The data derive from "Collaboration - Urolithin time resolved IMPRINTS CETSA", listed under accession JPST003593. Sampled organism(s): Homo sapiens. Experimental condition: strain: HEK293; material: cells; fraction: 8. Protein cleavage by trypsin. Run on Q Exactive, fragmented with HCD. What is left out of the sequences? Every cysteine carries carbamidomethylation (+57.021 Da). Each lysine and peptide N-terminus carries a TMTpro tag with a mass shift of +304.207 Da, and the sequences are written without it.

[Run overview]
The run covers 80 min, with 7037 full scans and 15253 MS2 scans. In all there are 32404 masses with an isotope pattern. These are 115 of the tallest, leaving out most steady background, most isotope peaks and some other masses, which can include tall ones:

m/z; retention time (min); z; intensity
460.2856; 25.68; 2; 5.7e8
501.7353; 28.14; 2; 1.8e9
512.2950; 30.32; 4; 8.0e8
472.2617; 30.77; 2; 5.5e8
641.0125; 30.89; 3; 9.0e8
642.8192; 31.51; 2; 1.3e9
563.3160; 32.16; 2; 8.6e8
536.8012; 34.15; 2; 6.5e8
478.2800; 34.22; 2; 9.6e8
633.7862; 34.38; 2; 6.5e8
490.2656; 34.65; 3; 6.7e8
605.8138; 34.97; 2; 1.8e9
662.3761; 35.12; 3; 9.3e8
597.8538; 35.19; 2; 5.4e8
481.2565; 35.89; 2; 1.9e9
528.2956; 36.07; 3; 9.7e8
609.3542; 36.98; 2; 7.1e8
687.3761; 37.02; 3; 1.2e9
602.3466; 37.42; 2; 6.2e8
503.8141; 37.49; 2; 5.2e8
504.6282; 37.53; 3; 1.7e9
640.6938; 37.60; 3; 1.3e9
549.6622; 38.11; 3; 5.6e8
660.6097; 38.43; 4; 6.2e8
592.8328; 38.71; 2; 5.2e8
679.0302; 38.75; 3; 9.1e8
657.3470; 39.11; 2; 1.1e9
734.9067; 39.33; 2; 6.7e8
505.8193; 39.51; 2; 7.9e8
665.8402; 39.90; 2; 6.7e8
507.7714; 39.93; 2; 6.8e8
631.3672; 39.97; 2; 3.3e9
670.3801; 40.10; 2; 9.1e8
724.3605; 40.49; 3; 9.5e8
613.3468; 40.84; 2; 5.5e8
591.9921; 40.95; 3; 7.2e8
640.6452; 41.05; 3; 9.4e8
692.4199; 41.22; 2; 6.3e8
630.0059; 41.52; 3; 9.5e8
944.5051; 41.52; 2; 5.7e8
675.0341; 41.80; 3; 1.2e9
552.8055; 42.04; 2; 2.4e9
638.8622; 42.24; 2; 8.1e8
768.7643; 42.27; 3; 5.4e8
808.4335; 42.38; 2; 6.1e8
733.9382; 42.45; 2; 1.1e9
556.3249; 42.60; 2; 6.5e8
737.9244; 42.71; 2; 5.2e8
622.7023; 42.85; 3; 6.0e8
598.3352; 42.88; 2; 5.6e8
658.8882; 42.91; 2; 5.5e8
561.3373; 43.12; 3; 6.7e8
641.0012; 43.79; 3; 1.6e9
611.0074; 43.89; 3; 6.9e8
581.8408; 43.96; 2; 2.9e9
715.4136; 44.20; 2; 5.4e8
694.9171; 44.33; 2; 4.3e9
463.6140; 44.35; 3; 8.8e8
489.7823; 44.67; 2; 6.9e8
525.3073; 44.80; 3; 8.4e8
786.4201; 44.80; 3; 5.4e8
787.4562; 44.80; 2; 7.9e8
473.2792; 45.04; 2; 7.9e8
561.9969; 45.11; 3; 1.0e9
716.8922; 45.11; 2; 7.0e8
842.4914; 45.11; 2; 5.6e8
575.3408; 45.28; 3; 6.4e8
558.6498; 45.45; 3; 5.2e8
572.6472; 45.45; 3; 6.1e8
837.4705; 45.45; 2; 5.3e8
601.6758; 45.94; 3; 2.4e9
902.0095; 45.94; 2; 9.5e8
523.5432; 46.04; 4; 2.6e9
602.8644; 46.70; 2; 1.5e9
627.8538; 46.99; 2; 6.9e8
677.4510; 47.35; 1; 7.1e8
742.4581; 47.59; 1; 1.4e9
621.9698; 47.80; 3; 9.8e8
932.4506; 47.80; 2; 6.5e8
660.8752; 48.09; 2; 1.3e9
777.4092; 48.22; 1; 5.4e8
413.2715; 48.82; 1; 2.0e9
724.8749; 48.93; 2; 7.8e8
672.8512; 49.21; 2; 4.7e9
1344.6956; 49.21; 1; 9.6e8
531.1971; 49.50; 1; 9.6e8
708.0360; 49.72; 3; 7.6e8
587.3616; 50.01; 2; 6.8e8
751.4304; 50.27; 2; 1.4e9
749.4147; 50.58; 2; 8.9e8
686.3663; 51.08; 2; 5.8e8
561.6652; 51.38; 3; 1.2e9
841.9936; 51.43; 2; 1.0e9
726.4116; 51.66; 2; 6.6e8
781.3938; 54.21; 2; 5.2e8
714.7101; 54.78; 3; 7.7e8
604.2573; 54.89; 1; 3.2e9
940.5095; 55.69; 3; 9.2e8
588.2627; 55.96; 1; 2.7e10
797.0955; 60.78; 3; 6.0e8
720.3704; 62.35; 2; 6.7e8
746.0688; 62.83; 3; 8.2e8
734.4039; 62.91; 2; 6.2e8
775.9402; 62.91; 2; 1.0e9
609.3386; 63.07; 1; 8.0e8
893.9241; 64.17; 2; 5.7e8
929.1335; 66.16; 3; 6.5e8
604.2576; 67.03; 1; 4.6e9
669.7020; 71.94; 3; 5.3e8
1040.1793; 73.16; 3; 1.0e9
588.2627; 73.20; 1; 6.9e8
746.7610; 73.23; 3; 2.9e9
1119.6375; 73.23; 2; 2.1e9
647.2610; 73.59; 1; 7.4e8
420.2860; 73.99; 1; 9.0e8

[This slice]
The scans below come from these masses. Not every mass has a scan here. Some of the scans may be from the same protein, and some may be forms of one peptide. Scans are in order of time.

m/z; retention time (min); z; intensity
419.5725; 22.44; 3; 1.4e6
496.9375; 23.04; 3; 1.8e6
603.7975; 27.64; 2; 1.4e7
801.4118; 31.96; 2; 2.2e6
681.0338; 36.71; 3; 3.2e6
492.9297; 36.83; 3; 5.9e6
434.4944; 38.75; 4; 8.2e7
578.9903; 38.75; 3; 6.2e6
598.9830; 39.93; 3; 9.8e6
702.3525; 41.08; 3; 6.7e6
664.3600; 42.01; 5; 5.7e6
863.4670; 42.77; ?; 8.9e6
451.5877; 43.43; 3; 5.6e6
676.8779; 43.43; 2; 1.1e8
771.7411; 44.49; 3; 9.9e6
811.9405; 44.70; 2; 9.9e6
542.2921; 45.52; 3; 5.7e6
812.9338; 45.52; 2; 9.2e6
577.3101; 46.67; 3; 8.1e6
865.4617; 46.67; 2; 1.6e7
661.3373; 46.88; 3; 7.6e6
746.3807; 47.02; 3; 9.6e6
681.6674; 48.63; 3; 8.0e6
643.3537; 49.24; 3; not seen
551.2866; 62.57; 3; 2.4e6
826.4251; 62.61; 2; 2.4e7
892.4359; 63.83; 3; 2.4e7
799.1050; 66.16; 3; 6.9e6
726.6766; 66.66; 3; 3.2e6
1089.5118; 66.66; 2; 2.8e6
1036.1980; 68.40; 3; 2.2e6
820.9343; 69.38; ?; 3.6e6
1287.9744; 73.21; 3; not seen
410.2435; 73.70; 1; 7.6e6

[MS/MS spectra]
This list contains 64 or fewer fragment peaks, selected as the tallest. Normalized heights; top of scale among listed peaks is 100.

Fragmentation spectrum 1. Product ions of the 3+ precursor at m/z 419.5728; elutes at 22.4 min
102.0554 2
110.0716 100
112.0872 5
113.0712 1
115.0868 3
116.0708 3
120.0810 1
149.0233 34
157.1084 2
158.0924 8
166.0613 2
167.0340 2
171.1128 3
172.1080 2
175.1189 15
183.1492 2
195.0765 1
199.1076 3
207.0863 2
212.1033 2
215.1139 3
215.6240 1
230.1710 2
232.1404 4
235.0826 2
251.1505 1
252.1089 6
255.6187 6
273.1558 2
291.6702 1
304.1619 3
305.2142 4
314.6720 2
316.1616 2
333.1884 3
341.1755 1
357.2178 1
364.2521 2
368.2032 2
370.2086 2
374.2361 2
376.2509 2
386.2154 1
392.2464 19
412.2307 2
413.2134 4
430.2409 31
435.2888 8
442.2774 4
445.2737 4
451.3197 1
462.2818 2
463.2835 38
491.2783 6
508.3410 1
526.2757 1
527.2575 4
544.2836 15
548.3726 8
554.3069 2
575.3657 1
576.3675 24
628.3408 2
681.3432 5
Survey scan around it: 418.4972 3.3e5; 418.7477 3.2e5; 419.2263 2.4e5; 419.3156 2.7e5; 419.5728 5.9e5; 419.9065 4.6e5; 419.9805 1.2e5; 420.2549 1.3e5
Assigned peaks: 175.1189 (y1); 232.1404 (y2); 333.1884 (y3); 430.2409 (y4); 215.6240 (y4++); 544.2836 (y5); 681.3432 (y6); 341.1755 (y6++); 392.2464 (b1); 463.2835 (b2); 576.3675 (b3); 357.2178 (b4++); 157.1084 (y1-H2O); 158.0924 (y1-NH3); 215.1139 (y2-NH3); 316.1616 (y3-NH3); 412.2307 (y4-H2O); 413.2134 (y4-NH3); 526.2757 (y5-H2O); 527.2575 (y5-NH3); 445.2737 (b2-H2O); 364.2521 (a1); 435.2888 (a2); 548.3726 (a3); 171.1128 (internal PT-CO); 199.1076 (internal PT); 212.1033 (internal NP); 251.1505 (internal IH); 252.1089 (internal HN); 110.0716 (imm H); 112.0872 (imm R-NH3); 305.2142 (whole tag)
Proposed sequence: SAIHNPTGR
Est. probability: 0.99

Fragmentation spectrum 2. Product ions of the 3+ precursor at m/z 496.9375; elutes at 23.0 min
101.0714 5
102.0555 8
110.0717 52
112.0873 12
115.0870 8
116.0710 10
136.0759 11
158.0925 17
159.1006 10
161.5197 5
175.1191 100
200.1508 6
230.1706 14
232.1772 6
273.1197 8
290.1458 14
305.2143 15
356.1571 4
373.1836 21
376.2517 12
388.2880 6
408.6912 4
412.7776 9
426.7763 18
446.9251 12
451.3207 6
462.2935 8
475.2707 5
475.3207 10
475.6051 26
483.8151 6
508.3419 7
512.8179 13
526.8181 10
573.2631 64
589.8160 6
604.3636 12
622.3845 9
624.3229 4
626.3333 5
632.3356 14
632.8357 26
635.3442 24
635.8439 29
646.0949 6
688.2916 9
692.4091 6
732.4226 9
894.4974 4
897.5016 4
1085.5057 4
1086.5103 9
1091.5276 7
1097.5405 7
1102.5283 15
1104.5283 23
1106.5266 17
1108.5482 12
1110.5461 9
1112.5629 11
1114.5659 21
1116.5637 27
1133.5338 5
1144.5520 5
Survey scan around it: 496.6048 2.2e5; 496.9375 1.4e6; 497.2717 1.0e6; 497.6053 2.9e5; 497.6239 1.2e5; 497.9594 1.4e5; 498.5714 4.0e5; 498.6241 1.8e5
Assigned peaks: 175.1191 (y1); 290.1458 (y2); 426.7763 (b2++); 462.2935 (b3++); 526.8181 (b4++); 158.0925 (y1-NH3); 273.1197 (y2-NH3); 373.1836 (y3-CH4SO); 573.2631 (y5-CH4SO); 688.2916 (y6-CH4SO); 475.6051 (prec-CH4SO+++); 102.0555 (imm E); 112.0873 (imm R-NH3); 305.2143 (whole tag)
Proposed sequence: KDAEM[Oxidation]DR
Est. probability: 0.99

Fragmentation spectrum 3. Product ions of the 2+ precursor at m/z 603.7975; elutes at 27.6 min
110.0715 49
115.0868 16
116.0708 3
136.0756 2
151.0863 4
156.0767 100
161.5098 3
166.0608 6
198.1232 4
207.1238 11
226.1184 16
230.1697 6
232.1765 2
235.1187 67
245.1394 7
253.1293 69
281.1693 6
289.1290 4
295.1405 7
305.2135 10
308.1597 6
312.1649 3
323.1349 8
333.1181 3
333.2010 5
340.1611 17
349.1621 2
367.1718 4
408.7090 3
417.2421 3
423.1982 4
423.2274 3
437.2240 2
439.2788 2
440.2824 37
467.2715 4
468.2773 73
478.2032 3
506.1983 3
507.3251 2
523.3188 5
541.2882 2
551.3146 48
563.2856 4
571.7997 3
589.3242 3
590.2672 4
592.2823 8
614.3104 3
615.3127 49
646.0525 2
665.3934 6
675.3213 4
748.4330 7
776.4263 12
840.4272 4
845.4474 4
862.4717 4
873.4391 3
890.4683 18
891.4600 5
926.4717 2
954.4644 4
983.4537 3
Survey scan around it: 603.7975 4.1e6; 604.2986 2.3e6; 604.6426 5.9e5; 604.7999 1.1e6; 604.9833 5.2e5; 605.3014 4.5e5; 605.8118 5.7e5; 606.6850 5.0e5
Assigned peaks: 156.0767 (y1); 253.1293 (y2); 367.1718 (y3); 592.2823 (y5); 468.2773 (b1); 615.3127 (b2); 840.4272 (b4); 954.4644 (b5); 235.1187 (y2-H2O); 349.1621 (y3-H2O); 478.2032 (y4-NH3); 675.3213 (y6-CH4SO); 551.3146 (b2-CH4SO); 776.4263 (b4-CH4SO); 890.4683 (b5-CH4SO); 440.2824 (a1); 926.4717 (a5); 571.7997 (prec-CH4SO++); 198.1232 (internal PQ-CO); 226.1184 (internal PQ); 340.1611 (internal PQN); 110.0715 (imm H); 136.0756 (imm Y); 305.2135 (whole tag)
Proposed sequence: YM[Oxidation]PQNPH
Est. probability: 0.98

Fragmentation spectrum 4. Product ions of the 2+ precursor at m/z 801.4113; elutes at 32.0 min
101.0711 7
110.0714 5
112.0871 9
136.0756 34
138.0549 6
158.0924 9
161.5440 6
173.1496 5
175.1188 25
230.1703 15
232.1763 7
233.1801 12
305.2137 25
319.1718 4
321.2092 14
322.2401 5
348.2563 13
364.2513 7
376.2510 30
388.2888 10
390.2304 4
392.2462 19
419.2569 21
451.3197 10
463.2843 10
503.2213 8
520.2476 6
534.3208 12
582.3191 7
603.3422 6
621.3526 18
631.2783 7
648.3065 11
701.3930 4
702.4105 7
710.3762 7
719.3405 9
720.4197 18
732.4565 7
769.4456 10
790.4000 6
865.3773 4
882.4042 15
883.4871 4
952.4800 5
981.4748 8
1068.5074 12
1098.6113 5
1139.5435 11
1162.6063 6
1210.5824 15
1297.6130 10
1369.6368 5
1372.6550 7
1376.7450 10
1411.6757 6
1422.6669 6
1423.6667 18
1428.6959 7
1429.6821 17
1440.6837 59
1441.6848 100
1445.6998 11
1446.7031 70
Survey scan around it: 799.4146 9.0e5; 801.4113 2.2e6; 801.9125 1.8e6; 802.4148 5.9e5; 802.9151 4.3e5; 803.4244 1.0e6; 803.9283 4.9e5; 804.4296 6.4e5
Assigned peaks: 175.1188 (y1); 319.1718 (y3); 520.2476 (y6); 648.3065 (y8); 719.3405 (y9); 882.4042 (y10); 981.4748 (y11); 1068.5074 (y12); 1139.5435 (y13); 1210.5824 (y14); 392.2462 (b1); 463.2843 (b2); 534.3208 (b3); 621.3526 (b4); 720.4197 (b5); 883.4871 (b6); 158.0924 (y1-NH3); 503.2213 (y6-NH3); 631.2783 (y8-NH3); 865.3773 (y10-NH3); 603.3422 (b4-H2O); 702.4105 (b5-H2O); 364.2513 (a1); 112.0871 (imm R-NH3); 136.0756 (imm Y); 305.2137 (whole tag)
Proposed sequence: SAASVYAGAGGSGSR
Est. probability: 0.99

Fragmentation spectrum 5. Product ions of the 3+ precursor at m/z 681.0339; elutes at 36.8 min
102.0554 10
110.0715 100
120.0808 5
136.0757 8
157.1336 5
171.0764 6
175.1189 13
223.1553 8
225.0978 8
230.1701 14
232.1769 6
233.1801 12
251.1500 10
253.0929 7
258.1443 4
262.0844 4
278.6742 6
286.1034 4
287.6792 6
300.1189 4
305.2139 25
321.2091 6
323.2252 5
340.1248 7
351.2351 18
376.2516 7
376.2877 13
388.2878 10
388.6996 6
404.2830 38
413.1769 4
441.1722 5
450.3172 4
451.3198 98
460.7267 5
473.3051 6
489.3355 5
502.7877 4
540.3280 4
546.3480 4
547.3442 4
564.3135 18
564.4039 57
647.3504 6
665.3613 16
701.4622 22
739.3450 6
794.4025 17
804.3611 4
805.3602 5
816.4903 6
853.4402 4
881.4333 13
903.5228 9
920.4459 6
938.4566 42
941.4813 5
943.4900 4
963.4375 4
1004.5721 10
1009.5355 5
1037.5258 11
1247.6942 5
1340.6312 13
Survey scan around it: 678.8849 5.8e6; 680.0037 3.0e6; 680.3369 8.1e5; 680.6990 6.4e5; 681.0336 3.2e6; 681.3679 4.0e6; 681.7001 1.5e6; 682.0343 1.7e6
Assigned peaks: 451.3198 (y1); 564.4039 (y2); 701.4622 (y3); 351.2351 (y3++); 816.4903 (y4); 903.5228 (y5); 1004.5721 (y6); 502.7877 (y6++); 1247.6942 (y9); 404.2830 (b1); 564.3135 (b2); 665.3613 (b3); 794.4025 (b4); 881.4333 (b5); 938.4566 (b6); 1037.5258 (b7); 1340.6312 (b10); 739.3450 (b11++); 647.3504 (b3-H2O); 920.4459 (b6-H2O); 376.2877 (a1); 853.4402 (a5); 1009.5355 (a7); 223.1553 (internal HL-CO); 225.0978 (internal DH-CO); 251.1500 (internal HL); 253.0929 (internal DH); 258.1443 (internal GVT); 262.0844 (internal CT); 340.1248 (internal SDH); 441.1722 (internal TSDH); 102.0554 (imm E); 110.0715 (imm H); 305.2139 (whole tag)
Proposed sequence: VCTESGVTSDHLK
Est. probability: 0.99

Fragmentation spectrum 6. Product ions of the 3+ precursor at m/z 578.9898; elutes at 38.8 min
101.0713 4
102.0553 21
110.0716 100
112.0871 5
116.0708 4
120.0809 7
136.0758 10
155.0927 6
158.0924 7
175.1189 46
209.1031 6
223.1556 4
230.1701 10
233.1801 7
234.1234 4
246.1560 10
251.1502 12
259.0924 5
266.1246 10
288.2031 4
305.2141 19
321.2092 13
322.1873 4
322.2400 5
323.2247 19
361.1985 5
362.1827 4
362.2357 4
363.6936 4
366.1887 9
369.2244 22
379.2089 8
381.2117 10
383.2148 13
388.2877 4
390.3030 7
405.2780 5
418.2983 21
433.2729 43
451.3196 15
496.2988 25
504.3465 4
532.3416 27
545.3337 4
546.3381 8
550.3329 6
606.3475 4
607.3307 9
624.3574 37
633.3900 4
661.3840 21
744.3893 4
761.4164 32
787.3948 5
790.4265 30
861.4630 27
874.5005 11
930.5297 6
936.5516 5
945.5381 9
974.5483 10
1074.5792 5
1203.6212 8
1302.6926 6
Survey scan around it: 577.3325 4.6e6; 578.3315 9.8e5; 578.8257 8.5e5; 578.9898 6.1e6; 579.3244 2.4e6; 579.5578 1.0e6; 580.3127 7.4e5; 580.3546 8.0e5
Assigned peaks: 175.1189 (y1); 246.1560 (y2); 383.2148 (y3); 496.2988 (y4); 624.3574 (y5); 761.4164 (y6); 381.2117 (y6++); 874.5005 (y7); 945.5381 (y8); 1074.5792 (y9); 1203.6212 (y10); 1302.6926 (y11); 433.2729 (b1); 532.3416 (b2); 661.3840 (b3); 790.4265 (b4); 861.4630 (b5); 974.5483 (b6); 158.0924 (y1-NH3); 366.1887 (y3-NH3); 607.3307 (y5-NH3); 744.3893 (y6-NH3); 405.2780 (a1); 504.3465 (a2); 633.3900 (a3); 209.1031 (internal HA); 223.1556 (internal LH-CO); 251.1502 (internal LH); 259.0924 (internal EE); 266.1246 (internal HQ); 322.1873 (internal ALH); 379.2089 (internal LHQ); 101.0713 (imm Q); 102.0553 (imm E); 110.0716 (imm H); 112.0871 (imm R-NH3); 305.2141 (whole tag)
Proposed sequence: QVEEALHQLHAR
Est. probability: 0.99

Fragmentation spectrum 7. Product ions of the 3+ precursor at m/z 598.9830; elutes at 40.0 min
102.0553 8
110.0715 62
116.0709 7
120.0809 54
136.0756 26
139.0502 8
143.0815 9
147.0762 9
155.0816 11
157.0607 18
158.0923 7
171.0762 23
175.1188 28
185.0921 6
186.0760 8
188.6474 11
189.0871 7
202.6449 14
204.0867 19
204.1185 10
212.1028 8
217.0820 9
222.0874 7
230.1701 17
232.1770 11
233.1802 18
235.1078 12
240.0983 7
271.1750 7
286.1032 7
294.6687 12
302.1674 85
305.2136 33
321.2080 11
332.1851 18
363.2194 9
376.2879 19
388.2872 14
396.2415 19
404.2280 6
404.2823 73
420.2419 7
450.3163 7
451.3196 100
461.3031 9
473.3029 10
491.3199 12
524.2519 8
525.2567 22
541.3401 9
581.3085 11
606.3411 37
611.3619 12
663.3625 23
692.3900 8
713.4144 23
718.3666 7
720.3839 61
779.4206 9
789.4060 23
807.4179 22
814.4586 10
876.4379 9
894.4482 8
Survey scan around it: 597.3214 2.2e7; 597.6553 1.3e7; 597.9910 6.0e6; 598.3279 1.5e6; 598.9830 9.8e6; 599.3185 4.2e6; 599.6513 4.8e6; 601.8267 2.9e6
Assigned peaks: 451.3196 (y1); 713.4144 (y3); 814.4586 (y4); 404.2823 (b1); 606.3411 (b3); 663.3625 (b4); 720.3839 (b5); 807.4179 (b6); 894.4482 (b7); 473.3029 (b2-H2O); 789.4060 (b6-H2O); 876.4379 (b7-H2O); 376.2879 (a1); 692.3900 (a5); 779.4206 (a6); 171.0762 (internal ST-H2O); 189.0871 (internal ST); 217.0820 (internal TD); 120.0809 (imm F); 305.2136 (whole tag)
Proposed sequence: VSDGGSSSTDFK
Est. probability: 0.99

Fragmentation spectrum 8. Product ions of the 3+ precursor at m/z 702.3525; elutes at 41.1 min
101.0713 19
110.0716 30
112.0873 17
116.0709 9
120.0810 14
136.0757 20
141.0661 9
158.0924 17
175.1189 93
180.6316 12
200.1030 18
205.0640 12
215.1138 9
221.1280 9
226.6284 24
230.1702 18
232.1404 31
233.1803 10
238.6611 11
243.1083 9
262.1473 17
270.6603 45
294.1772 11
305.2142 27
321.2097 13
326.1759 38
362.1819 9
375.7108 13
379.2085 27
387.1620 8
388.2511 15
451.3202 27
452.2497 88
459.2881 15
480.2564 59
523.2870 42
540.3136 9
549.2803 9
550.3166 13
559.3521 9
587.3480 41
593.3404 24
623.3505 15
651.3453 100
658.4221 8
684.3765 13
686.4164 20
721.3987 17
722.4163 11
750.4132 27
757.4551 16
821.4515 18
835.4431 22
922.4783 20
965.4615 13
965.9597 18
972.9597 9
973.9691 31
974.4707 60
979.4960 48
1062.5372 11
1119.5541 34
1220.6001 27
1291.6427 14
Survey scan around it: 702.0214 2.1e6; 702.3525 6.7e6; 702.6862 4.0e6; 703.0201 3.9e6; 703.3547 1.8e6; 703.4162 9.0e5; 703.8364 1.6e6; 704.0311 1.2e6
Assigned peaks: 175.1189 (y1); 232.1404 (y2); 379.2085 (y3); 480.2564 (y4); 593.3404 (y5); 721.3987 (y6); 835.4431 (y7); 922.4783 (y8); 979.4960 (y9); 452.2497 (b1); 523.2870 (b2); 651.3453 (b3); 750.4132 (b4); 821.4515 (b5); 158.0924 (y1-NH3); 215.1138 (y2-NH3); 362.1819 (y3-NH3); 1062.5372 (y10-CH4SO); 1119.5541 (y11-CH4SO); 1220.6001 (y12-CH4SO); 1291.6427 (y13-CH4SO); 459.2881 (b2-CH4SO); 587.3480 (b3-CH4SO); 686.4164 (b4-CH4SO); 757.4551 (b5-CH4SO); 623.3505 (a3); 722.4163 (a4); 200.1030 (internal AQ); 205.0640 (internal GM[Oxidation]); 243.1083 (internal NQ); 387.1620 (internal GSNQ); 101.0713 (imm Q); 112.0873 (imm R-NH3); 120.0810 (imm F); 305.2142 (whole tag)
Proposed sequence: M[Oxidation]AQVATGM[Oxidation]GSNQITFGR
Est. probability: 0.99

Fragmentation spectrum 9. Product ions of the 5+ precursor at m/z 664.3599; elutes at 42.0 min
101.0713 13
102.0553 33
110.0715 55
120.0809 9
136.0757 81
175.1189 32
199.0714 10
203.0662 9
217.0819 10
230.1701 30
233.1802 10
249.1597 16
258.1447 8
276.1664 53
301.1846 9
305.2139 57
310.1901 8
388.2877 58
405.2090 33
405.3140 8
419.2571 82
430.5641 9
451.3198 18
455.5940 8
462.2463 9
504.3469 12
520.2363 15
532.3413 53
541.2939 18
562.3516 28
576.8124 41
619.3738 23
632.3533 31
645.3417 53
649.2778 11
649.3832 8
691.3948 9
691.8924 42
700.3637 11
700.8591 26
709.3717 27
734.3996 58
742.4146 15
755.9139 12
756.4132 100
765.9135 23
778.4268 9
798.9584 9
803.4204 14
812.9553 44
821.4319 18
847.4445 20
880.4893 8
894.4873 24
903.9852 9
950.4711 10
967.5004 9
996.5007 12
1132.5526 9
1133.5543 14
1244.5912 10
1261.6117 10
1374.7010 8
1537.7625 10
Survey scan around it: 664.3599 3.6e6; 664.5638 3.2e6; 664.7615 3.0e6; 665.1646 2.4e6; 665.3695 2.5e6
Assigned peaks: 175.1189 (y1); 276.1664 (y2); 405.2090 (y3); 520.2363 (y4); 649.2778 (y5); 541.2939 (y6++); 576.8124 (y7++); 645.3417 (y8++); 430.5641 (y8+++); 709.3717 (y9++); 765.9135 (y10++); 847.4445 (y11++); 903.9852 (y12++); 419.2571 (b1); 532.3413 (b2); 619.3738 (b3); 734.3996 (b4); 821.4319 (b5); 950.4711 (b6); 691.8924 (b7++); 756.4132 (b8++); 812.9553 (b9++); 894.4873 (b10++); 700.3637 (y9-H2O++); 700.8591 (y9-NH3++); 803.4204 (b5-H2O); 504.3469 (a2); 199.0714 (internal SE-H2O); 203.0662 (internal SD); 217.0819 (internal SE); 562.3516 (internal EK); 649.3832 (internal SEK); 691.3948 (internal EKE); 778.4268 (internal SEKE); 101.0713 (imm Q); 102.0553 (imm E); 110.0715 (imm H); 136.0757 (imm Y); 305.2139 (whole tag)
Proposed sequence: NLSDSEKELYIQHAKEDETR
Est. probability: 0.99

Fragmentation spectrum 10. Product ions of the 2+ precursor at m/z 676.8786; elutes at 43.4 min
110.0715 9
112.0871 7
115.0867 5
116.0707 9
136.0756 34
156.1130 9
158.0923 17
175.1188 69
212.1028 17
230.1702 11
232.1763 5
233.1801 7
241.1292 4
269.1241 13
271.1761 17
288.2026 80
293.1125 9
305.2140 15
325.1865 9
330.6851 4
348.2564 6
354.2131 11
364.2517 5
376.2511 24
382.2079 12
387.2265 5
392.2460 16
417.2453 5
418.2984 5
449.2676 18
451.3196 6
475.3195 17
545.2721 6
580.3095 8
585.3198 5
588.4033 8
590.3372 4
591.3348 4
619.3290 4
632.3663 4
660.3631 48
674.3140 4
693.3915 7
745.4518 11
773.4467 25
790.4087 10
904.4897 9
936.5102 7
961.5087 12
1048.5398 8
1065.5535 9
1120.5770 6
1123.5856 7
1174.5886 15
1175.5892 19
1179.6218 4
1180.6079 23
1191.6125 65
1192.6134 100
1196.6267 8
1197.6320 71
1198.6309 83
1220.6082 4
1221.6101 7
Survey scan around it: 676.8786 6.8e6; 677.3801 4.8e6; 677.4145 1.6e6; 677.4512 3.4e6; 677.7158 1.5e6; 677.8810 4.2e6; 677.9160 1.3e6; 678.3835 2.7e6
Assigned peaks: 175.1188 (y1); 288.2026 (y2); 417.2453 (y3); 580.3095 (y4); 693.3915 (y5); 904.4897 (y7); 961.5087 (y8); 392.2460 (b1); 449.2676 (b2); 660.3631 (b4); 773.4467 (b5); 936.5102 (b6); 1065.5535 (b7); 158.0923 (y1-NH3); 271.1761 (y2-NH3); 790.4087 (y6-NH3); 364.2517 (a1); 632.3663 (a4); 745.4518 (a5); 269.1241 (internal GPN); 325.1865 (internal PNI); 382.2079 (internal GPNI); 112.0871 (imm R-NH3); 136.0756 (imm Y); 305.2140 (whole tag)
Proposed sequence: SGPNIYELR
Est. probability: 0.99

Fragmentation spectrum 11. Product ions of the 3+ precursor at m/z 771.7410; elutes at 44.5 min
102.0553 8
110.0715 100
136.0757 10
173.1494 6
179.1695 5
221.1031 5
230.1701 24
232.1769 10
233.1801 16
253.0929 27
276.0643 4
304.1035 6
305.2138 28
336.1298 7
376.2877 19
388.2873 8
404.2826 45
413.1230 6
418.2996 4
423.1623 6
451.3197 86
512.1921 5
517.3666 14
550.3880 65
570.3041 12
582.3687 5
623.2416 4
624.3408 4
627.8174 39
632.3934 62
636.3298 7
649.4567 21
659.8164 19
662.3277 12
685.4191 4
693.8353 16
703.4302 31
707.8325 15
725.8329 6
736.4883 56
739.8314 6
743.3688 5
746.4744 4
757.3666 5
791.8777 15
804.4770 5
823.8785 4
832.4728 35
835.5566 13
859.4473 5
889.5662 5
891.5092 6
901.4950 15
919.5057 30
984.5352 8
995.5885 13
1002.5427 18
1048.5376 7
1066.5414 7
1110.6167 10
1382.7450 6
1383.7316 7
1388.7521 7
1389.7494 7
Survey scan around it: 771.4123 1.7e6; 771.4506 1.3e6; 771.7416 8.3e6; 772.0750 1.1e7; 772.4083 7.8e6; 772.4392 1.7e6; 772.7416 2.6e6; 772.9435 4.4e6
Assigned peaks: 451.3197 (y1); 550.3880 (y2); 649.4567 (y3); 736.4883 (y4); 835.5566 (y5); 995.5885 (y6); 1110.6167 (y7); 624.3408 (y8++); 404.2826 (b1); 517.3666 (b2); 632.3934 (b3); 703.4302 (b4); 832.4728 (b5); 919.5057 (b6); 1066.5414 (b7); 659.8164 (b9++); 739.8314 (b10++); 685.4191 (b4-H2O); 901.4950 (b6-H2O); 1002.5427 (b7-CH4SO); 1048.5376 (b7-H2O); 823.8785 (b12-H2O++); 376.2877 (a1); 804.4770 (a5); 891.5092 (a6); 253.0929 (internal HD); 276.0643 (internal DC); 413.1230 (internal HDC); 512.1921 (internal HDCV); 102.0553 (imm E); 110.0715 (imm H); 305.2138 (whole tag)
Proposed sequence: VLDAESM[Oxidation]HDCVSVVK
Est. probability: 0.99

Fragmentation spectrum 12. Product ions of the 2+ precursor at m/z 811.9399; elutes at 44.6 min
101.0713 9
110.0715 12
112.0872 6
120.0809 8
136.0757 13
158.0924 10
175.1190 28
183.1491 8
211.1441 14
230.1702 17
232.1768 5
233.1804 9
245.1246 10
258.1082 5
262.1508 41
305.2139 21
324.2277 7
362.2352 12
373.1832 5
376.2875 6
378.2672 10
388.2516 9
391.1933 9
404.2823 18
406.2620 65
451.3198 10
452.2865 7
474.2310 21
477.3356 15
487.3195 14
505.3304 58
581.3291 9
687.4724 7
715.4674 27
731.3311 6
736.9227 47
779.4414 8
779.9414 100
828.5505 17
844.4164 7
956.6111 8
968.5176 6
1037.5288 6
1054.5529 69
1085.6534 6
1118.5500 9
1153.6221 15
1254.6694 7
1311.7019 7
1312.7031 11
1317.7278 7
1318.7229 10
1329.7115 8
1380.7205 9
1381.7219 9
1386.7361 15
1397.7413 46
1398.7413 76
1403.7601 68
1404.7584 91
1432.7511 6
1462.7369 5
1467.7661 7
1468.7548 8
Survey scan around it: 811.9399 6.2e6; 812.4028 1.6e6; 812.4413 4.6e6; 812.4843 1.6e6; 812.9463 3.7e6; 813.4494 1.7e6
Assigned peaks: 175.1190 (y1); 262.1508 (y2); 391.1933 (y3); 1118.5500 (y9); 406.2620 (b1); 505.3304 (b2); 715.4674 (b4); 828.5505 (b5); 956.6111 (b6); 1085.6534 (b7); 158.0924 (y1-NH3); 245.1246 (y2-NH3); 373.1832 (y3-H2O); 474.2310 (y4-CH4SO); 731.3311 (y6-CH4SO); 844.4164 (y7-CH4SO); 1054.5529 (y9-CH4SO); 1153.6221 (y10-CH4SO); 487.3195 (b2-H2O); 378.2672 (a1); 477.3356 (a2); 687.4724 (a4); 779.9414 (prec-CH4SO++); 324.2277 (internal PLI); 452.2865 (internal PLIQ); 581.3291 (internal PLIQE); 101.0713 (imm Q); 112.0872 (imm R-NH3); 305.2139 (whole tag)
Proposed sequence: TVPLIQEM[Oxidation]ESR
Est. probability: 0.99

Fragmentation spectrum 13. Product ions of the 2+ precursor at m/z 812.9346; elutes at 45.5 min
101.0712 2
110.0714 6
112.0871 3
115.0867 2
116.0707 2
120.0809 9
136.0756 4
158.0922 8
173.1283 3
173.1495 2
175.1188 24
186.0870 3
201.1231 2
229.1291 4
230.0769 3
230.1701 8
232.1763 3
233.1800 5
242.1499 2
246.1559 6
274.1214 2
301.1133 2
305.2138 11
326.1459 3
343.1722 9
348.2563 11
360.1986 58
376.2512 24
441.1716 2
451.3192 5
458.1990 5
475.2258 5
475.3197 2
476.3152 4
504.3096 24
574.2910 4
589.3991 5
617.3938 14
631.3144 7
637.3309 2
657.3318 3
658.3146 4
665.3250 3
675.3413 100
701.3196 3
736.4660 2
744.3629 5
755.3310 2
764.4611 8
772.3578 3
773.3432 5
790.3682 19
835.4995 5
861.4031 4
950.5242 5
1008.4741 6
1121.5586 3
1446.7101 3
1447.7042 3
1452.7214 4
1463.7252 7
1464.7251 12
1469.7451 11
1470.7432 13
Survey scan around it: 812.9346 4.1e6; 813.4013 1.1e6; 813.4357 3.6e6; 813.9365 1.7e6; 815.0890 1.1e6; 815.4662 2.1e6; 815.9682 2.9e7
Assigned peaks: 175.1188 (y1); 246.1559 (y2); 360.1986 (y3); 475.2258 (y4); 574.2910 (y5); 675.3413 (y6); 790.3682 (y7); 861.4031 (y8); 1008.4741 (y9); 1121.5586 (y10); 376.2512 (b1); 504.3096 (b2); 617.3938 (b3); 764.4611 (b4); 835.4995 (b5); 950.5242 (b6); 158.0922 (y1-NH3); 229.1291 (y2-NH3); 343.1722 (y3-NH3); 458.1990 (y4-NH3); 657.3318 (y6-H2O); 658.3146 (y6-NH3); 772.3578 (y7-H2O); 773.3432 (y7-NH3); 348.2563 (a1); 476.3152 (a2); 589.3991 (a3); 736.4660 (a4); 173.1283 (internal TV-CO); 186.0870 (internal NA); 201.1231 (internal TV); 230.0769 (internal DN); 242.1499 (internal QI); 301.1133 (internal DNA); 101.0712 (imm Q); 112.0871 (imm R-NH3); 120.0809 (imm F); 305.2138 (whole tag)
Proposed sequence: AQIFAN[Deamidated]TVDNAR
Est. probability: 0.99

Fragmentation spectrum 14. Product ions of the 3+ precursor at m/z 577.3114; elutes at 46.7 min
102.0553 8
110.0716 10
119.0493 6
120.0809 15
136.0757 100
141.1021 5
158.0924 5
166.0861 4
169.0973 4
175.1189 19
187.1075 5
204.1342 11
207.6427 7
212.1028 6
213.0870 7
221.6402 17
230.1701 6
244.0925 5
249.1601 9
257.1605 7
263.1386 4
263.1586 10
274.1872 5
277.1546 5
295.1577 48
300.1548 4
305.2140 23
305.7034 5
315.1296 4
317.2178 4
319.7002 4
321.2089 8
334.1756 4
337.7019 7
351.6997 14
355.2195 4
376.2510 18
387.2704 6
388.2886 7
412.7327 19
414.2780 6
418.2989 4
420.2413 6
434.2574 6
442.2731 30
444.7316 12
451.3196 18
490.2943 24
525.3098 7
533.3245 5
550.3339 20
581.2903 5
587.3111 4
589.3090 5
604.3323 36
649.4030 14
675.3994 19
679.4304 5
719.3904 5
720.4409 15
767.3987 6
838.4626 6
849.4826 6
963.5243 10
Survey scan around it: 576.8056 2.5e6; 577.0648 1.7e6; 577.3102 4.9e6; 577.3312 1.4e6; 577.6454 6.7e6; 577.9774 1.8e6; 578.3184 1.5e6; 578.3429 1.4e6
Assigned peaks: 175.1189 (y1); 274.1872 (y2); 387.2704 (y3); 550.3339 (y4); 649.4030 (y5); 720.4409 (y6); 849.4826 (y7); 963.5243 (y8); 376.2510 (b1); 490.2943 (b2); 604.3323 (b3); 767.3987 (b4); 158.0924 (y1-NH3); 257.1605 (y2-NH3); 587.3111 (b3-NH3); 244.0925 (internal NE); 249.1601 (internal YL-CO); 263.1386 (internal VY); 277.1546 (internal YL); 300.1548 (internal EAV); 315.1296 (internal NEA); 334.1756 (internal AVY); 102.0553 (imm E); 136.0757 (imm Y); 305.2140 (whole tag)
Proposed sequence: ANNYNEAVYLVR
Est. probability: 0.99

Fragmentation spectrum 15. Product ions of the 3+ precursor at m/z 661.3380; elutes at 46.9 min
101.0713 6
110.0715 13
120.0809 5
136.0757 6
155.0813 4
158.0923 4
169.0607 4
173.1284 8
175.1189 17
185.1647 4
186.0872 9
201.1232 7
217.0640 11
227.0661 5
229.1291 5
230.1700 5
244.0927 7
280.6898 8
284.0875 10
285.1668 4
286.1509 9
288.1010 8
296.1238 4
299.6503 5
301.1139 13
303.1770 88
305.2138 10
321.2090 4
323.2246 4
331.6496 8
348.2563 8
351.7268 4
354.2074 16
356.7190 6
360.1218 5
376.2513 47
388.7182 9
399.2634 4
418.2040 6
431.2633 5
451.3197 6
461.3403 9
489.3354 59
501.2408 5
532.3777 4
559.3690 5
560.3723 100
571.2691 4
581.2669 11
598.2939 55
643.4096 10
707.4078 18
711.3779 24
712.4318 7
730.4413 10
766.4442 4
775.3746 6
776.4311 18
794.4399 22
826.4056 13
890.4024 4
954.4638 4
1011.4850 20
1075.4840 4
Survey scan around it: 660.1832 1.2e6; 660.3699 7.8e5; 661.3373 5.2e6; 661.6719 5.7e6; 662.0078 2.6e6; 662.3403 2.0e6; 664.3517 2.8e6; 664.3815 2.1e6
Assigned peaks: 175.1189 (y1); 303.1770 (y2); 418.2040 (y3); 331.6496 (y5++); 775.3746 (y6); 890.4024 (y7); 1075.4840 (y9); 376.2513 (b1); 489.3354 (b2); 560.3723 (b3); 707.4078 (b4); 794.4399 (b5); 158.0923 (y1-NH3); 285.1668 (y2-H2O); 286.1509 (y2-NH3); 501.2408 (y4-CH4SO); 598.2939 (y5-CH4SO); 299.6503 (y5-CH4SO++); 711.3779 (y6-CH4SO); 826.4056 (y7-CH4SO); 954.4638 (y8-CH4SO); 1011.4850 (y9-CH4SO); 643.4096 (b4-CH4SO); 730.4413 (b5-CH4SO); 776.4311 (b5-H2O); 348.2563 (a1); 461.3403 (a2); 532.3777 (a3); 766.4442 (a5); 173.1284 (internal SL-CO); 186.0872 (internal GQ); 201.1232 (internal SL); 244.0927 (internal QD); 301.1139 (internal GQD); 360.1218 (internal PM[Oxidation]D); 101.0713 (imm Q); 305.2138 (whole tag)
Proposed sequence: AIAM[Oxidation]SLGQDIPM[Oxidation]DQR
Est. probability: 0.99

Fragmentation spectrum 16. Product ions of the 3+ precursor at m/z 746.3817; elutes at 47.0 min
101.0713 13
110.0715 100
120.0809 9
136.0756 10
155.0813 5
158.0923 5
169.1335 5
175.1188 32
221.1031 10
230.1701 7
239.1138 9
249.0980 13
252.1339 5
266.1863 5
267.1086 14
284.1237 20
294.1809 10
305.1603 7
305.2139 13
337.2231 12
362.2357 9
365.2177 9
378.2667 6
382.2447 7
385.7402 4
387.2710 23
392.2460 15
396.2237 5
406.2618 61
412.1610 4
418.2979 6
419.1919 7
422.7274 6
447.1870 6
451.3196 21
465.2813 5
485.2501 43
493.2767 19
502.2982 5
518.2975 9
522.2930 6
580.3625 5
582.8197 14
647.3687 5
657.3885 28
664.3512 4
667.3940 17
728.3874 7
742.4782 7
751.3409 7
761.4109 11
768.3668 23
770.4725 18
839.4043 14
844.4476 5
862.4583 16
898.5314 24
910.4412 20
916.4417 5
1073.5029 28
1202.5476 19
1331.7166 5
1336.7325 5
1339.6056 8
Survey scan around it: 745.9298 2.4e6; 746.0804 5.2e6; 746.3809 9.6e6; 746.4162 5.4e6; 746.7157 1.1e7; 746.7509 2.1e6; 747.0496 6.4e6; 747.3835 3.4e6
Assigned peaks: 175.1188 (y1); 485.2501 (y3); 768.3668 (y6); 839.4043 (y7); 910.4412 (y8); 1073.5029 (y9); 1202.5476 (y10); 1339.6056 (y11); 916.4417 (y16++); 406.2618 (b1); 657.3885 (b4); 770.4725 (b5); 898.5314 (b6); 518.2975 (b7++); 582.8197 (b8++); 664.3512 (b9++); 158.0923 (y1-NH3); 305.1603 (y2-NH3); 751.3409 (y6-NH3); 378.2667 (a1); 742.4782 (a5); 155.0813 (internal PG); 239.1138 (internal HE-CO); 249.0980 (internal HE-H2O); 252.1339 (internal PPG); 267.1086 (internal HE); 284.1237 (internal PAD); 365.2177 (internal PPGL); 396.2237 (internal PGLQ); 447.1870 (internal PADY); 493.2767 (internal PPGLQ); 101.0713 (imm Q); 110.0715 (imm H); 120.0809 (imm F); 136.0756 (imm Y); 305.2139 (whole tag)
Proposed sequence: TPPGLQHEYAAPADYFR
Est. probability: 0.99

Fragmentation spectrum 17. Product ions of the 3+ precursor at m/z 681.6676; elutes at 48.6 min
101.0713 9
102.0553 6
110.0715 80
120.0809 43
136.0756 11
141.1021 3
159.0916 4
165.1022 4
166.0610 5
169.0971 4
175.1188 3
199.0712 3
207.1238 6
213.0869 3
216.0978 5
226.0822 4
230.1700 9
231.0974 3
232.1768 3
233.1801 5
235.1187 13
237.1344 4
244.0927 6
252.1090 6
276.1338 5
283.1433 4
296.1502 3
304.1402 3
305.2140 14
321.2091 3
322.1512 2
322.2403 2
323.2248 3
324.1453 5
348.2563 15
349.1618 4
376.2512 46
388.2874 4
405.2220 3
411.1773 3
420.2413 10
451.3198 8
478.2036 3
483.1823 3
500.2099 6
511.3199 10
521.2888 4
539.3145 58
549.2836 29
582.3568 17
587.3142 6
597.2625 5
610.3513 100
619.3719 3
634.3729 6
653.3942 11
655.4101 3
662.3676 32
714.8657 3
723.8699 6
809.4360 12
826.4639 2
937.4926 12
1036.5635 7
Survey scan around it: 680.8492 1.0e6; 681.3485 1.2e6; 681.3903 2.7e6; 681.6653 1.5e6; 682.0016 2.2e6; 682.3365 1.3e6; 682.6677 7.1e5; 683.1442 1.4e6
Assigned peaks: 500.2099 (y4); 597.2625 (y5); 420.2413 (b1); 549.2836 (b2); 662.3676 (b3); 809.4360 (b4); 937.4926 (b5); 1036.5635 (b6); 587.3142 (b7++); 723.8699 (b9++); 102.0553 (y1-H2O); 231.0974 (y2-H2O); 483.1823 (y4-NH3); 714.8657 (b9-H2O++); 521.2888 (a2); 634.3729 (a3); 304.1402 (internal SPH-H2O); 322.1512 (internal SPH); 349.1618 (internal PHN); 411.1773 (internal HWS); 478.2036 (internal PHNE); 101.0713 (imm Q); 110.0715 (imm H); 120.0809 (imm F); 159.0916 (imm W); 305.2140 (whole tag)
Proposed sequence: DEIFQVHWSPHNET
Est. probability: 0.99

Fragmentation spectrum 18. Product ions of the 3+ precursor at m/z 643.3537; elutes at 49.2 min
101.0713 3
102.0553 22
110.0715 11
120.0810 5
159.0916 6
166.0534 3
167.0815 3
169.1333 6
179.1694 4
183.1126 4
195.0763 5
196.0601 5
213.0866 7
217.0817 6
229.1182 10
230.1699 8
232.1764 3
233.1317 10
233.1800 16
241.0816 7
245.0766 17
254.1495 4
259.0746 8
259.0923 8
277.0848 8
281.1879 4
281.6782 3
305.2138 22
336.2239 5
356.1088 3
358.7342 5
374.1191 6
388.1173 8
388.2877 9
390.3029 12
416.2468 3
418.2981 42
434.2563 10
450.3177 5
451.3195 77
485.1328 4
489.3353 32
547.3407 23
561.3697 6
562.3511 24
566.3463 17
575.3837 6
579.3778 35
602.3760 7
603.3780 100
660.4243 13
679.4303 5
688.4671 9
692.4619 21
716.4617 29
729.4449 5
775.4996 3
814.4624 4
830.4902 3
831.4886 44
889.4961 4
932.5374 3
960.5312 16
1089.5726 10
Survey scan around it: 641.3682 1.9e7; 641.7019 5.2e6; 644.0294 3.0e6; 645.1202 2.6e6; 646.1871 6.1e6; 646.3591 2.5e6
Assigned peaks: 451.3195 (y1); 579.3778 (y2); 692.4619 (y3); 418.2981 (b1); 489.3353 (b2); 603.3780 (b3); 716.4617 (b4); 831.4886 (b5); 960.5312 (b6); 1089.5726 (b7); 561.3697 (y2-H2O); 562.3511 (y2-NH3); 281.6782 (y2-NH3++); 775.4996 (y4-CH4SO); 814.4624 (b5-NH3); 390.3029 (a1); 575.3837 (a3); 688.4671 (a4); 932.5374 (a6); 217.0817 (internal DE-CO); 229.1182 (internal ID); 241.0816 (internal EE-H2O); 245.0766 (internal DE); 259.0746 (internal EM[Oxidation]-H2O); 259.0923 (internal EE); 277.0848 (internal EM[Oxidation]); 356.1088 (internal DEE-H2O); 374.1191 (internal DEE); 101.0713 (imm Q); 102.0553 (imm E); 305.2138 (whole tag)
Proposed sequence: LANIDEEM[Oxidation]LQK
Est. probability: 0.90

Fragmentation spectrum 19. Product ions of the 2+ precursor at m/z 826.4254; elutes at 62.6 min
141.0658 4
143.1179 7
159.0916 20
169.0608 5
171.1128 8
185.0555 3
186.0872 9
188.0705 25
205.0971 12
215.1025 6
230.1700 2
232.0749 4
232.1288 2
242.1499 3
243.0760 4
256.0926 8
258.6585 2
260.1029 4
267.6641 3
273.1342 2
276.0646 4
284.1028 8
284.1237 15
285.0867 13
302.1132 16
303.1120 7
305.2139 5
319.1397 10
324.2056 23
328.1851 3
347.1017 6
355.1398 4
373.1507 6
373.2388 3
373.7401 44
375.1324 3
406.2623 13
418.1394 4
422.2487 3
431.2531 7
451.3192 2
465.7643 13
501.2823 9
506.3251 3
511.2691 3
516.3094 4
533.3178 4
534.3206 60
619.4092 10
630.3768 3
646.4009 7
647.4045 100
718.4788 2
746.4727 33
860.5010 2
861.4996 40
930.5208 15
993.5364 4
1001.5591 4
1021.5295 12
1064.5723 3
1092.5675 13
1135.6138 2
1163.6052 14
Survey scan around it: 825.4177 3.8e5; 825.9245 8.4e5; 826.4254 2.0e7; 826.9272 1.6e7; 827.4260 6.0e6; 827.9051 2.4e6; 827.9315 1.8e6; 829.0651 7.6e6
Assigned peaks: 205.0971 (y1); 319.1397 (y2); 406.2623 (b1); 534.3206 (b2); 647.4045 (b3); 746.4727 (b4); 861.4996 (b5); 1021.5295 (b6); 1092.5675 (b7); 1163.6052 (b8); 302.1132 (y2-NH3); 373.1507 (y3-NH3); 516.3094 (b2-H2O); 630.3768 (b3-NH3); 506.3251 (a2); 619.4092 (a3); 718.4788 (a4); 993.5364 (a6); 1064.5723 (a7); 1135.6138 (a8); 143.1179 (internal AV-CO); 171.1128 (internal AV); 186.0872 (internal AN); 215.1025 (internal VD); 232.0749 (internal CA); 242.1499 (internal QI); 276.0646 (internal DC); 303.1120 (internal CAA); 328.1851 (internal IVD); 347.1017 (internal DCA); 375.1324 (internal VDC); 418.1394 (internal DCAA); 159.0916 (imm W); 305.2139 (whole tag)
Proposed sequence: TQIVDCAAVANW
Est. probability: 0.99

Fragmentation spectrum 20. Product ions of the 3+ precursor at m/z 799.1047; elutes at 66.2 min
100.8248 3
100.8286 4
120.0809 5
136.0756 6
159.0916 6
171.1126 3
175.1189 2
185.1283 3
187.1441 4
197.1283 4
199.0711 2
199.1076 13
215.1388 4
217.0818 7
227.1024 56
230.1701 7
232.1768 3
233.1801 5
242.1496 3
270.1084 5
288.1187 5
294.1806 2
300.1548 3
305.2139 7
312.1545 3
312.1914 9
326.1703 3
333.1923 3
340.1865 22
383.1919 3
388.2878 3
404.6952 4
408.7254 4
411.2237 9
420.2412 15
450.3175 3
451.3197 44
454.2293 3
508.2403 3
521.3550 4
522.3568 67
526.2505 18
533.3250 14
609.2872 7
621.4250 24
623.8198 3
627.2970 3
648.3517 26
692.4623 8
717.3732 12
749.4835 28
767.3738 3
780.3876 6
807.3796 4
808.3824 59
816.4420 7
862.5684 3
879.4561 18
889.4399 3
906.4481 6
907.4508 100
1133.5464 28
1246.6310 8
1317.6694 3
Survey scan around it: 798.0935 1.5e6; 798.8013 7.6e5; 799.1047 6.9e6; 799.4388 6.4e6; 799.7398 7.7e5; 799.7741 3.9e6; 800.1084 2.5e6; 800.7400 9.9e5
Assigned peaks: 451.3197 (y1); 522.3568 (y2); 621.4250 (y3); 692.4623 (y4); 749.4835 (y5); 862.5684 (y6); 420.2412 (b1); 533.3250 (b2); 648.3517 (b3); 808.3824 (b4); 907.4508 (b5); 1133.5464 (b7); 1246.6310 (b8); 1317.6694 (b9); 889.4399 (b5-H2O); 780.3876 (a4); 879.4561 (a5); 171.1126 (internal LG); 185.1283 (internal IA); 187.1441 (internal TL-CO); 197.1283 (internal VP); 199.0711 (internal DT-H2O); 199.1076 (internal PE-CO); 215.1388 (internal TL); 217.0818 (internal DT); 227.1024 (internal PE); 242.1496 (internal LGA); 270.1084 (internal ADT-H2O); 288.1187 (internal ADT); 300.1548 (internal IAD); 326.1703 (internal VPE); 340.1865 (internal PEI); 411.2237 (internal PEIA); 526.2505 (internal PEIAD); 627.2970 (internal PEIADT); 305.2139 (whole tag)
Proposed sequence: DLN[Deamidated]CVPEIADTLGAVAK
Est. probability: 0.99

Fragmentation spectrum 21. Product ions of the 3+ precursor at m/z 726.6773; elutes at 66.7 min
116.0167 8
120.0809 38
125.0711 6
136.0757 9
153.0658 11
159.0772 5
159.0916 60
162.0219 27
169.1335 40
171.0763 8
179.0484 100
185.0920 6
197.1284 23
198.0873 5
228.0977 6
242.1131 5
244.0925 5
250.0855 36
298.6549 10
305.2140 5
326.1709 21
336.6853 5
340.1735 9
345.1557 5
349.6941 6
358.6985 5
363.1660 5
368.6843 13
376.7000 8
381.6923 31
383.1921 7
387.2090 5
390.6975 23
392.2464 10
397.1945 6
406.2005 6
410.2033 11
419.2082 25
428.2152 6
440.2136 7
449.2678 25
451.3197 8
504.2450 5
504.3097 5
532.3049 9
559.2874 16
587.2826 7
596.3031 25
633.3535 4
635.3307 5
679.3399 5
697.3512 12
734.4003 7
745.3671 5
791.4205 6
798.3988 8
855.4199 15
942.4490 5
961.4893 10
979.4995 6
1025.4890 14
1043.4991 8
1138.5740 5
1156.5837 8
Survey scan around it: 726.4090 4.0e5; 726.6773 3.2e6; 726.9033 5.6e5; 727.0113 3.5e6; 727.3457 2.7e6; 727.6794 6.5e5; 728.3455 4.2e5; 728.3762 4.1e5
Assigned peaks: 179.0484 (y1); 250.0855 (y2); 392.2464 (b1); 449.2678 (b2); 596.3031 (b3); 697.3512 (b4); 798.3988 (b5); 855.4199 (b6); 942.4490 (b7); 1043.4991 (b8); 1156.5837 (b9); 532.3049 (b3-CH4SO); 633.3535 (b4-CH4SO); 679.3399 (b4-H2O); 734.4003 (b5-CH4SO); 791.4205 (b6-CH4SO); 979.4995 (b8-CH4SO); 1025.4890 (b8-H2O); 1138.5740 (b9-H2O); 159.0772 (internal TG); 169.1335 (internal PV-CO); 197.1284 (internal PV); 244.0925 (internal EGG); 326.1709 (internal PVE); 383.1921 (internal PVEG); 440.2136 (internal PVEGG); 587.2826 (internal PVEGGF); 120.0809 (imm F); 159.0916 (imm W); 305.2140 (whole tag)
Proposed sequence: SGM[Oxidation]TTGSTLPVEGGFWAC
Est. probability: 0.99

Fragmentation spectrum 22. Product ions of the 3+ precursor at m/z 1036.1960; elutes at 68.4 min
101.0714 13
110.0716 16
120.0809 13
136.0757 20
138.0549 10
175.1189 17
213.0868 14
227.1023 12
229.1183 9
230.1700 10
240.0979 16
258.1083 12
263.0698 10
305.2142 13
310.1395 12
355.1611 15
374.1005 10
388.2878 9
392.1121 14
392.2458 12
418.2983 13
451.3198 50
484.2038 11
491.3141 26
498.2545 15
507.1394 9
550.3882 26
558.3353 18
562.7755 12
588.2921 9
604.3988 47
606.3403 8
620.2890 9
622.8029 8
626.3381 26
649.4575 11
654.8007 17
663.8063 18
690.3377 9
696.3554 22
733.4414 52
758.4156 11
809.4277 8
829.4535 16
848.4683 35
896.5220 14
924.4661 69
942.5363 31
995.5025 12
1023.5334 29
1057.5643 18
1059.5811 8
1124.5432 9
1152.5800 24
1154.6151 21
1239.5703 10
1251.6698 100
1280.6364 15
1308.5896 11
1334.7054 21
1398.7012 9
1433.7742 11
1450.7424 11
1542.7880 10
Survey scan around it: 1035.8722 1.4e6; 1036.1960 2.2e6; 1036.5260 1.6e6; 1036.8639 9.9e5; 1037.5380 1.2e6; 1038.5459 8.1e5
Assigned peaks: 175.1189 (y1); 558.3353 (y5); 758.4156 (y7); 829.4535 (y8); 942.5363 (y9); 1057.5643 (y10); 1154.6151 (y11); 1251.6698 (y12); 626.3381 (y12++); 1398.7012 (y13); 392.2458 (b1); 491.3141 (b2); 604.3988 (b3); 733.4414 (b4); 848.4683 (b5); 995.5025 (b6); 1124.5432 (b7); 1239.5703 (b8); 1334.7054 (y13-CH4SO); 1433.7742 (y14-CH4SO); 1308.5896 (b9-H2O); 213.0868 (internal PD); 229.1183 (internal DI); 263.0698 (internal DM[Oxidation]); 310.1395 (internal PPD); 374.1005 (internal EDM[Oxidation]-H2O); 392.1121 (internal EDM[Oxidation]); 507.1394 (internal DM[Oxidation]ED); 101.0714 (imm Q); 305.2142 (whole tag)
Proposed sequence: SVLEDM[Oxidation]EDSVLAVM[Oxidation]PPDIAAEAQALR
Est. probability: 0.99

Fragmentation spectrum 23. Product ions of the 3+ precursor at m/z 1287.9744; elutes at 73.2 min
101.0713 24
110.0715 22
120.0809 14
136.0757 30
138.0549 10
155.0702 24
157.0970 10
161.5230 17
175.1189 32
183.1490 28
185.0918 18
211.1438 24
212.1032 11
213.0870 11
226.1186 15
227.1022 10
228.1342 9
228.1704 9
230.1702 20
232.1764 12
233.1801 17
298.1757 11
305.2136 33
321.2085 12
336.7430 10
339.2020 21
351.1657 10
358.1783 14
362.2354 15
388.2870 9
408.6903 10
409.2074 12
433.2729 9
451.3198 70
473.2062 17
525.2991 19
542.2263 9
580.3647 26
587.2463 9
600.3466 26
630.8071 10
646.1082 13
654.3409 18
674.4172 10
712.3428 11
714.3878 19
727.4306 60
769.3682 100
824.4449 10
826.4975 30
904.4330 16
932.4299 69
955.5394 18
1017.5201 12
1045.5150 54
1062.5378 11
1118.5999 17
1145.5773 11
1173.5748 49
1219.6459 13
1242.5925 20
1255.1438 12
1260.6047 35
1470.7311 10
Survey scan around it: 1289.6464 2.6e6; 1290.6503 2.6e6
Assigned peaks: 451.3198 (y1); 580.3647 (y2); 727.4306 (y3); 826.4975 (y4); 955.5394 (y5); 1118.5999 (y6); 1219.6459 (y7); 362.2354 (b1); 525.2991 (b2); 654.3409 (b3); 769.3682 (b4); 932.4299 (b5); 1045.5150 (b6); 1173.5748 (b7); 1260.6047 (b8); 1470.7311 (b10); 1242.5925 (b8-H2O); 904.4330 (a5); 1017.5201 (a6); 1145.5773 (a7); 157.0970 (internal SP-CO); 183.1490 (internal PL-CO); 185.0918 (internal SP); 211.1438 (internal PL); 226.1186 (internal QP); 228.1342 (internal NL); 298.1757 (internal SPL); 339.2020 (internal PLQ); 358.1783 (internal PLM[Oxidation]); 473.2062 (internal PLM[Oxidation]D); 587.2463 (internal PLM[Oxidation]DN); 101.0713 (imm Q); 120.0809 (imm F); 136.0757 (imm Y); 305.2136 (whole tag)
Proposed sequence: GYEDYLQSPLQPLM[Oxidation]DNLESQTYEVFEK via the M+1 peak
Est. probability: 0.98

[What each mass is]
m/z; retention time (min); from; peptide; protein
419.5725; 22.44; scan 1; SAIHNPTGR; PRMT5
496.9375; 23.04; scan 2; KDAEM[Oxidation]DR; NCBP1
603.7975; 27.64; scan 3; YM[Oxidation]PQNPH; RBBP7
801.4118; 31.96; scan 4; SAASVYAGAGGSGSR; KRT18 (or a close relative)
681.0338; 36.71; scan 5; VCTESGVTSDHLK; SBF1
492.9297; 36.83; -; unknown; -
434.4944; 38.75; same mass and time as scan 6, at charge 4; QVEEALHQLHAR; PSMD9
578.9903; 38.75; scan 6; QVEEALHQLHAR; PSMD9
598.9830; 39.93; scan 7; VSDGGSSSTDFK; HUWE1
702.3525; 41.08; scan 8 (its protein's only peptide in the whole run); M[Oxidation]AQVATGM[Oxidation]GSNQITFGR; EPN2 (rests on one peptide)
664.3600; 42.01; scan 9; NLSDSEKELYIQHAKEDETR; TFAM
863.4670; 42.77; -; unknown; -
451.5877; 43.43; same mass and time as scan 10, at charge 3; SGPNIYELR; NIPSNAP2
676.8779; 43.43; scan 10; SGPNIYELR; NIPSNAP2
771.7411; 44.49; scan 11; VLDAESM[Oxidation]HDCVSVVK; HUWE1
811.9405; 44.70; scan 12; TVPLIQEM[Oxidation]ESR; NIPSNAP2
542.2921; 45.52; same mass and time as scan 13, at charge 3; AQIFAN[Deamidated]TVDNAR; KRT18 (or a close relative)
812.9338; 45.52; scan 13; AQIFAN[Deamidated]TVDNAR; KRT18 (or a close relative)
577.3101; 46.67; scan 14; ANNYNEAVYLVR; NCBP1
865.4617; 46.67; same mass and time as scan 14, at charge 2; ANNYNEAVYLVR; NCBP1
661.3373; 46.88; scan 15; AIAM[Oxidation]SLGQDIPM[Oxidation]DQR; HUWE1
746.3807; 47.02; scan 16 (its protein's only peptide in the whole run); TPPGLQHEYAAPADYFR; NUP58 (rests on one peptide)
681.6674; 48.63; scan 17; DEIFQVHWSPHNET; RBBP7
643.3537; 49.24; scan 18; LANIDEEM[Oxidation]LQK; RARS1
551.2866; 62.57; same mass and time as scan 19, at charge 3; TQIVDCAAVANW; NCBP1
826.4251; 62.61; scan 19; TQIVDCAAVANW; NCBP1
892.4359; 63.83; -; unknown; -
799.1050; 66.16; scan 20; DLN[Deamidated]CVPEIADTLGAVAK; PRMT5
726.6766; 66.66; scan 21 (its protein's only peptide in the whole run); SGM[Oxidation]TTGSTLPVEGGFWAC; DCXR (rests on one peptide)
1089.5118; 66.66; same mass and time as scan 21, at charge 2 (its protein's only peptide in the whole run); SGM[Oxidation]TTGSTLPVEGGFWAC; DCXR (rests on one peptide)
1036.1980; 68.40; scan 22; SVLEDM[Oxidation]EDSVLAVM[Oxidation]PPDIAAEAQALR; HUWE1
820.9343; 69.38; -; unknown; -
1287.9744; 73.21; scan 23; GYEDYLQSPLQPLM[Oxidation]DNLESQTYEVFEK via the M+1 peak; PRMT5
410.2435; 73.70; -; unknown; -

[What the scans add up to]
- Scans 1, 20 and 23: 3 peptides of Protein arginine N-methyltransferase 5 (PRMT5, O14744). These scans cover residues 19-35, 303-329 and 623-631 of its 637 residues.
- Scans 2, 14 and 19: 3 peptides of Nuclear cap-binding protein subunit 1 (NCBP1, Q09161). These scans cover residues 118-129, 188-194 and 611-622 of its 790 residues.
- Scans 3 and 17: 2 peptides of Histone-binding protein RBBP7 (RBBP7, Q16576). These scans cover residues 131-137 and 317-330 of its 425 residues.
- Scans 4 and 13: 2 peptides of Keratin, type I cytoskeletal 18 (KRT18, P05783). These scans cover residues 31-45 and 138-149 of its 430 residues.
- Scans 7, 11, 15 and 22: 4 peptides of E3 ubiquitin-protein ligase HUWE1 (HUWE1, Q7Z6Z7). These scans cover residues 1378-1392, 2657-2671, 3072-3097 and 3559-3570 of its 4374 residues.
- Scans 10 and 12: 2 peptides of Protein NipSnap homolog 2 (NIPSNAP2, O75323). These scans cover residues 182-190 and 265-275 of its 286 residues.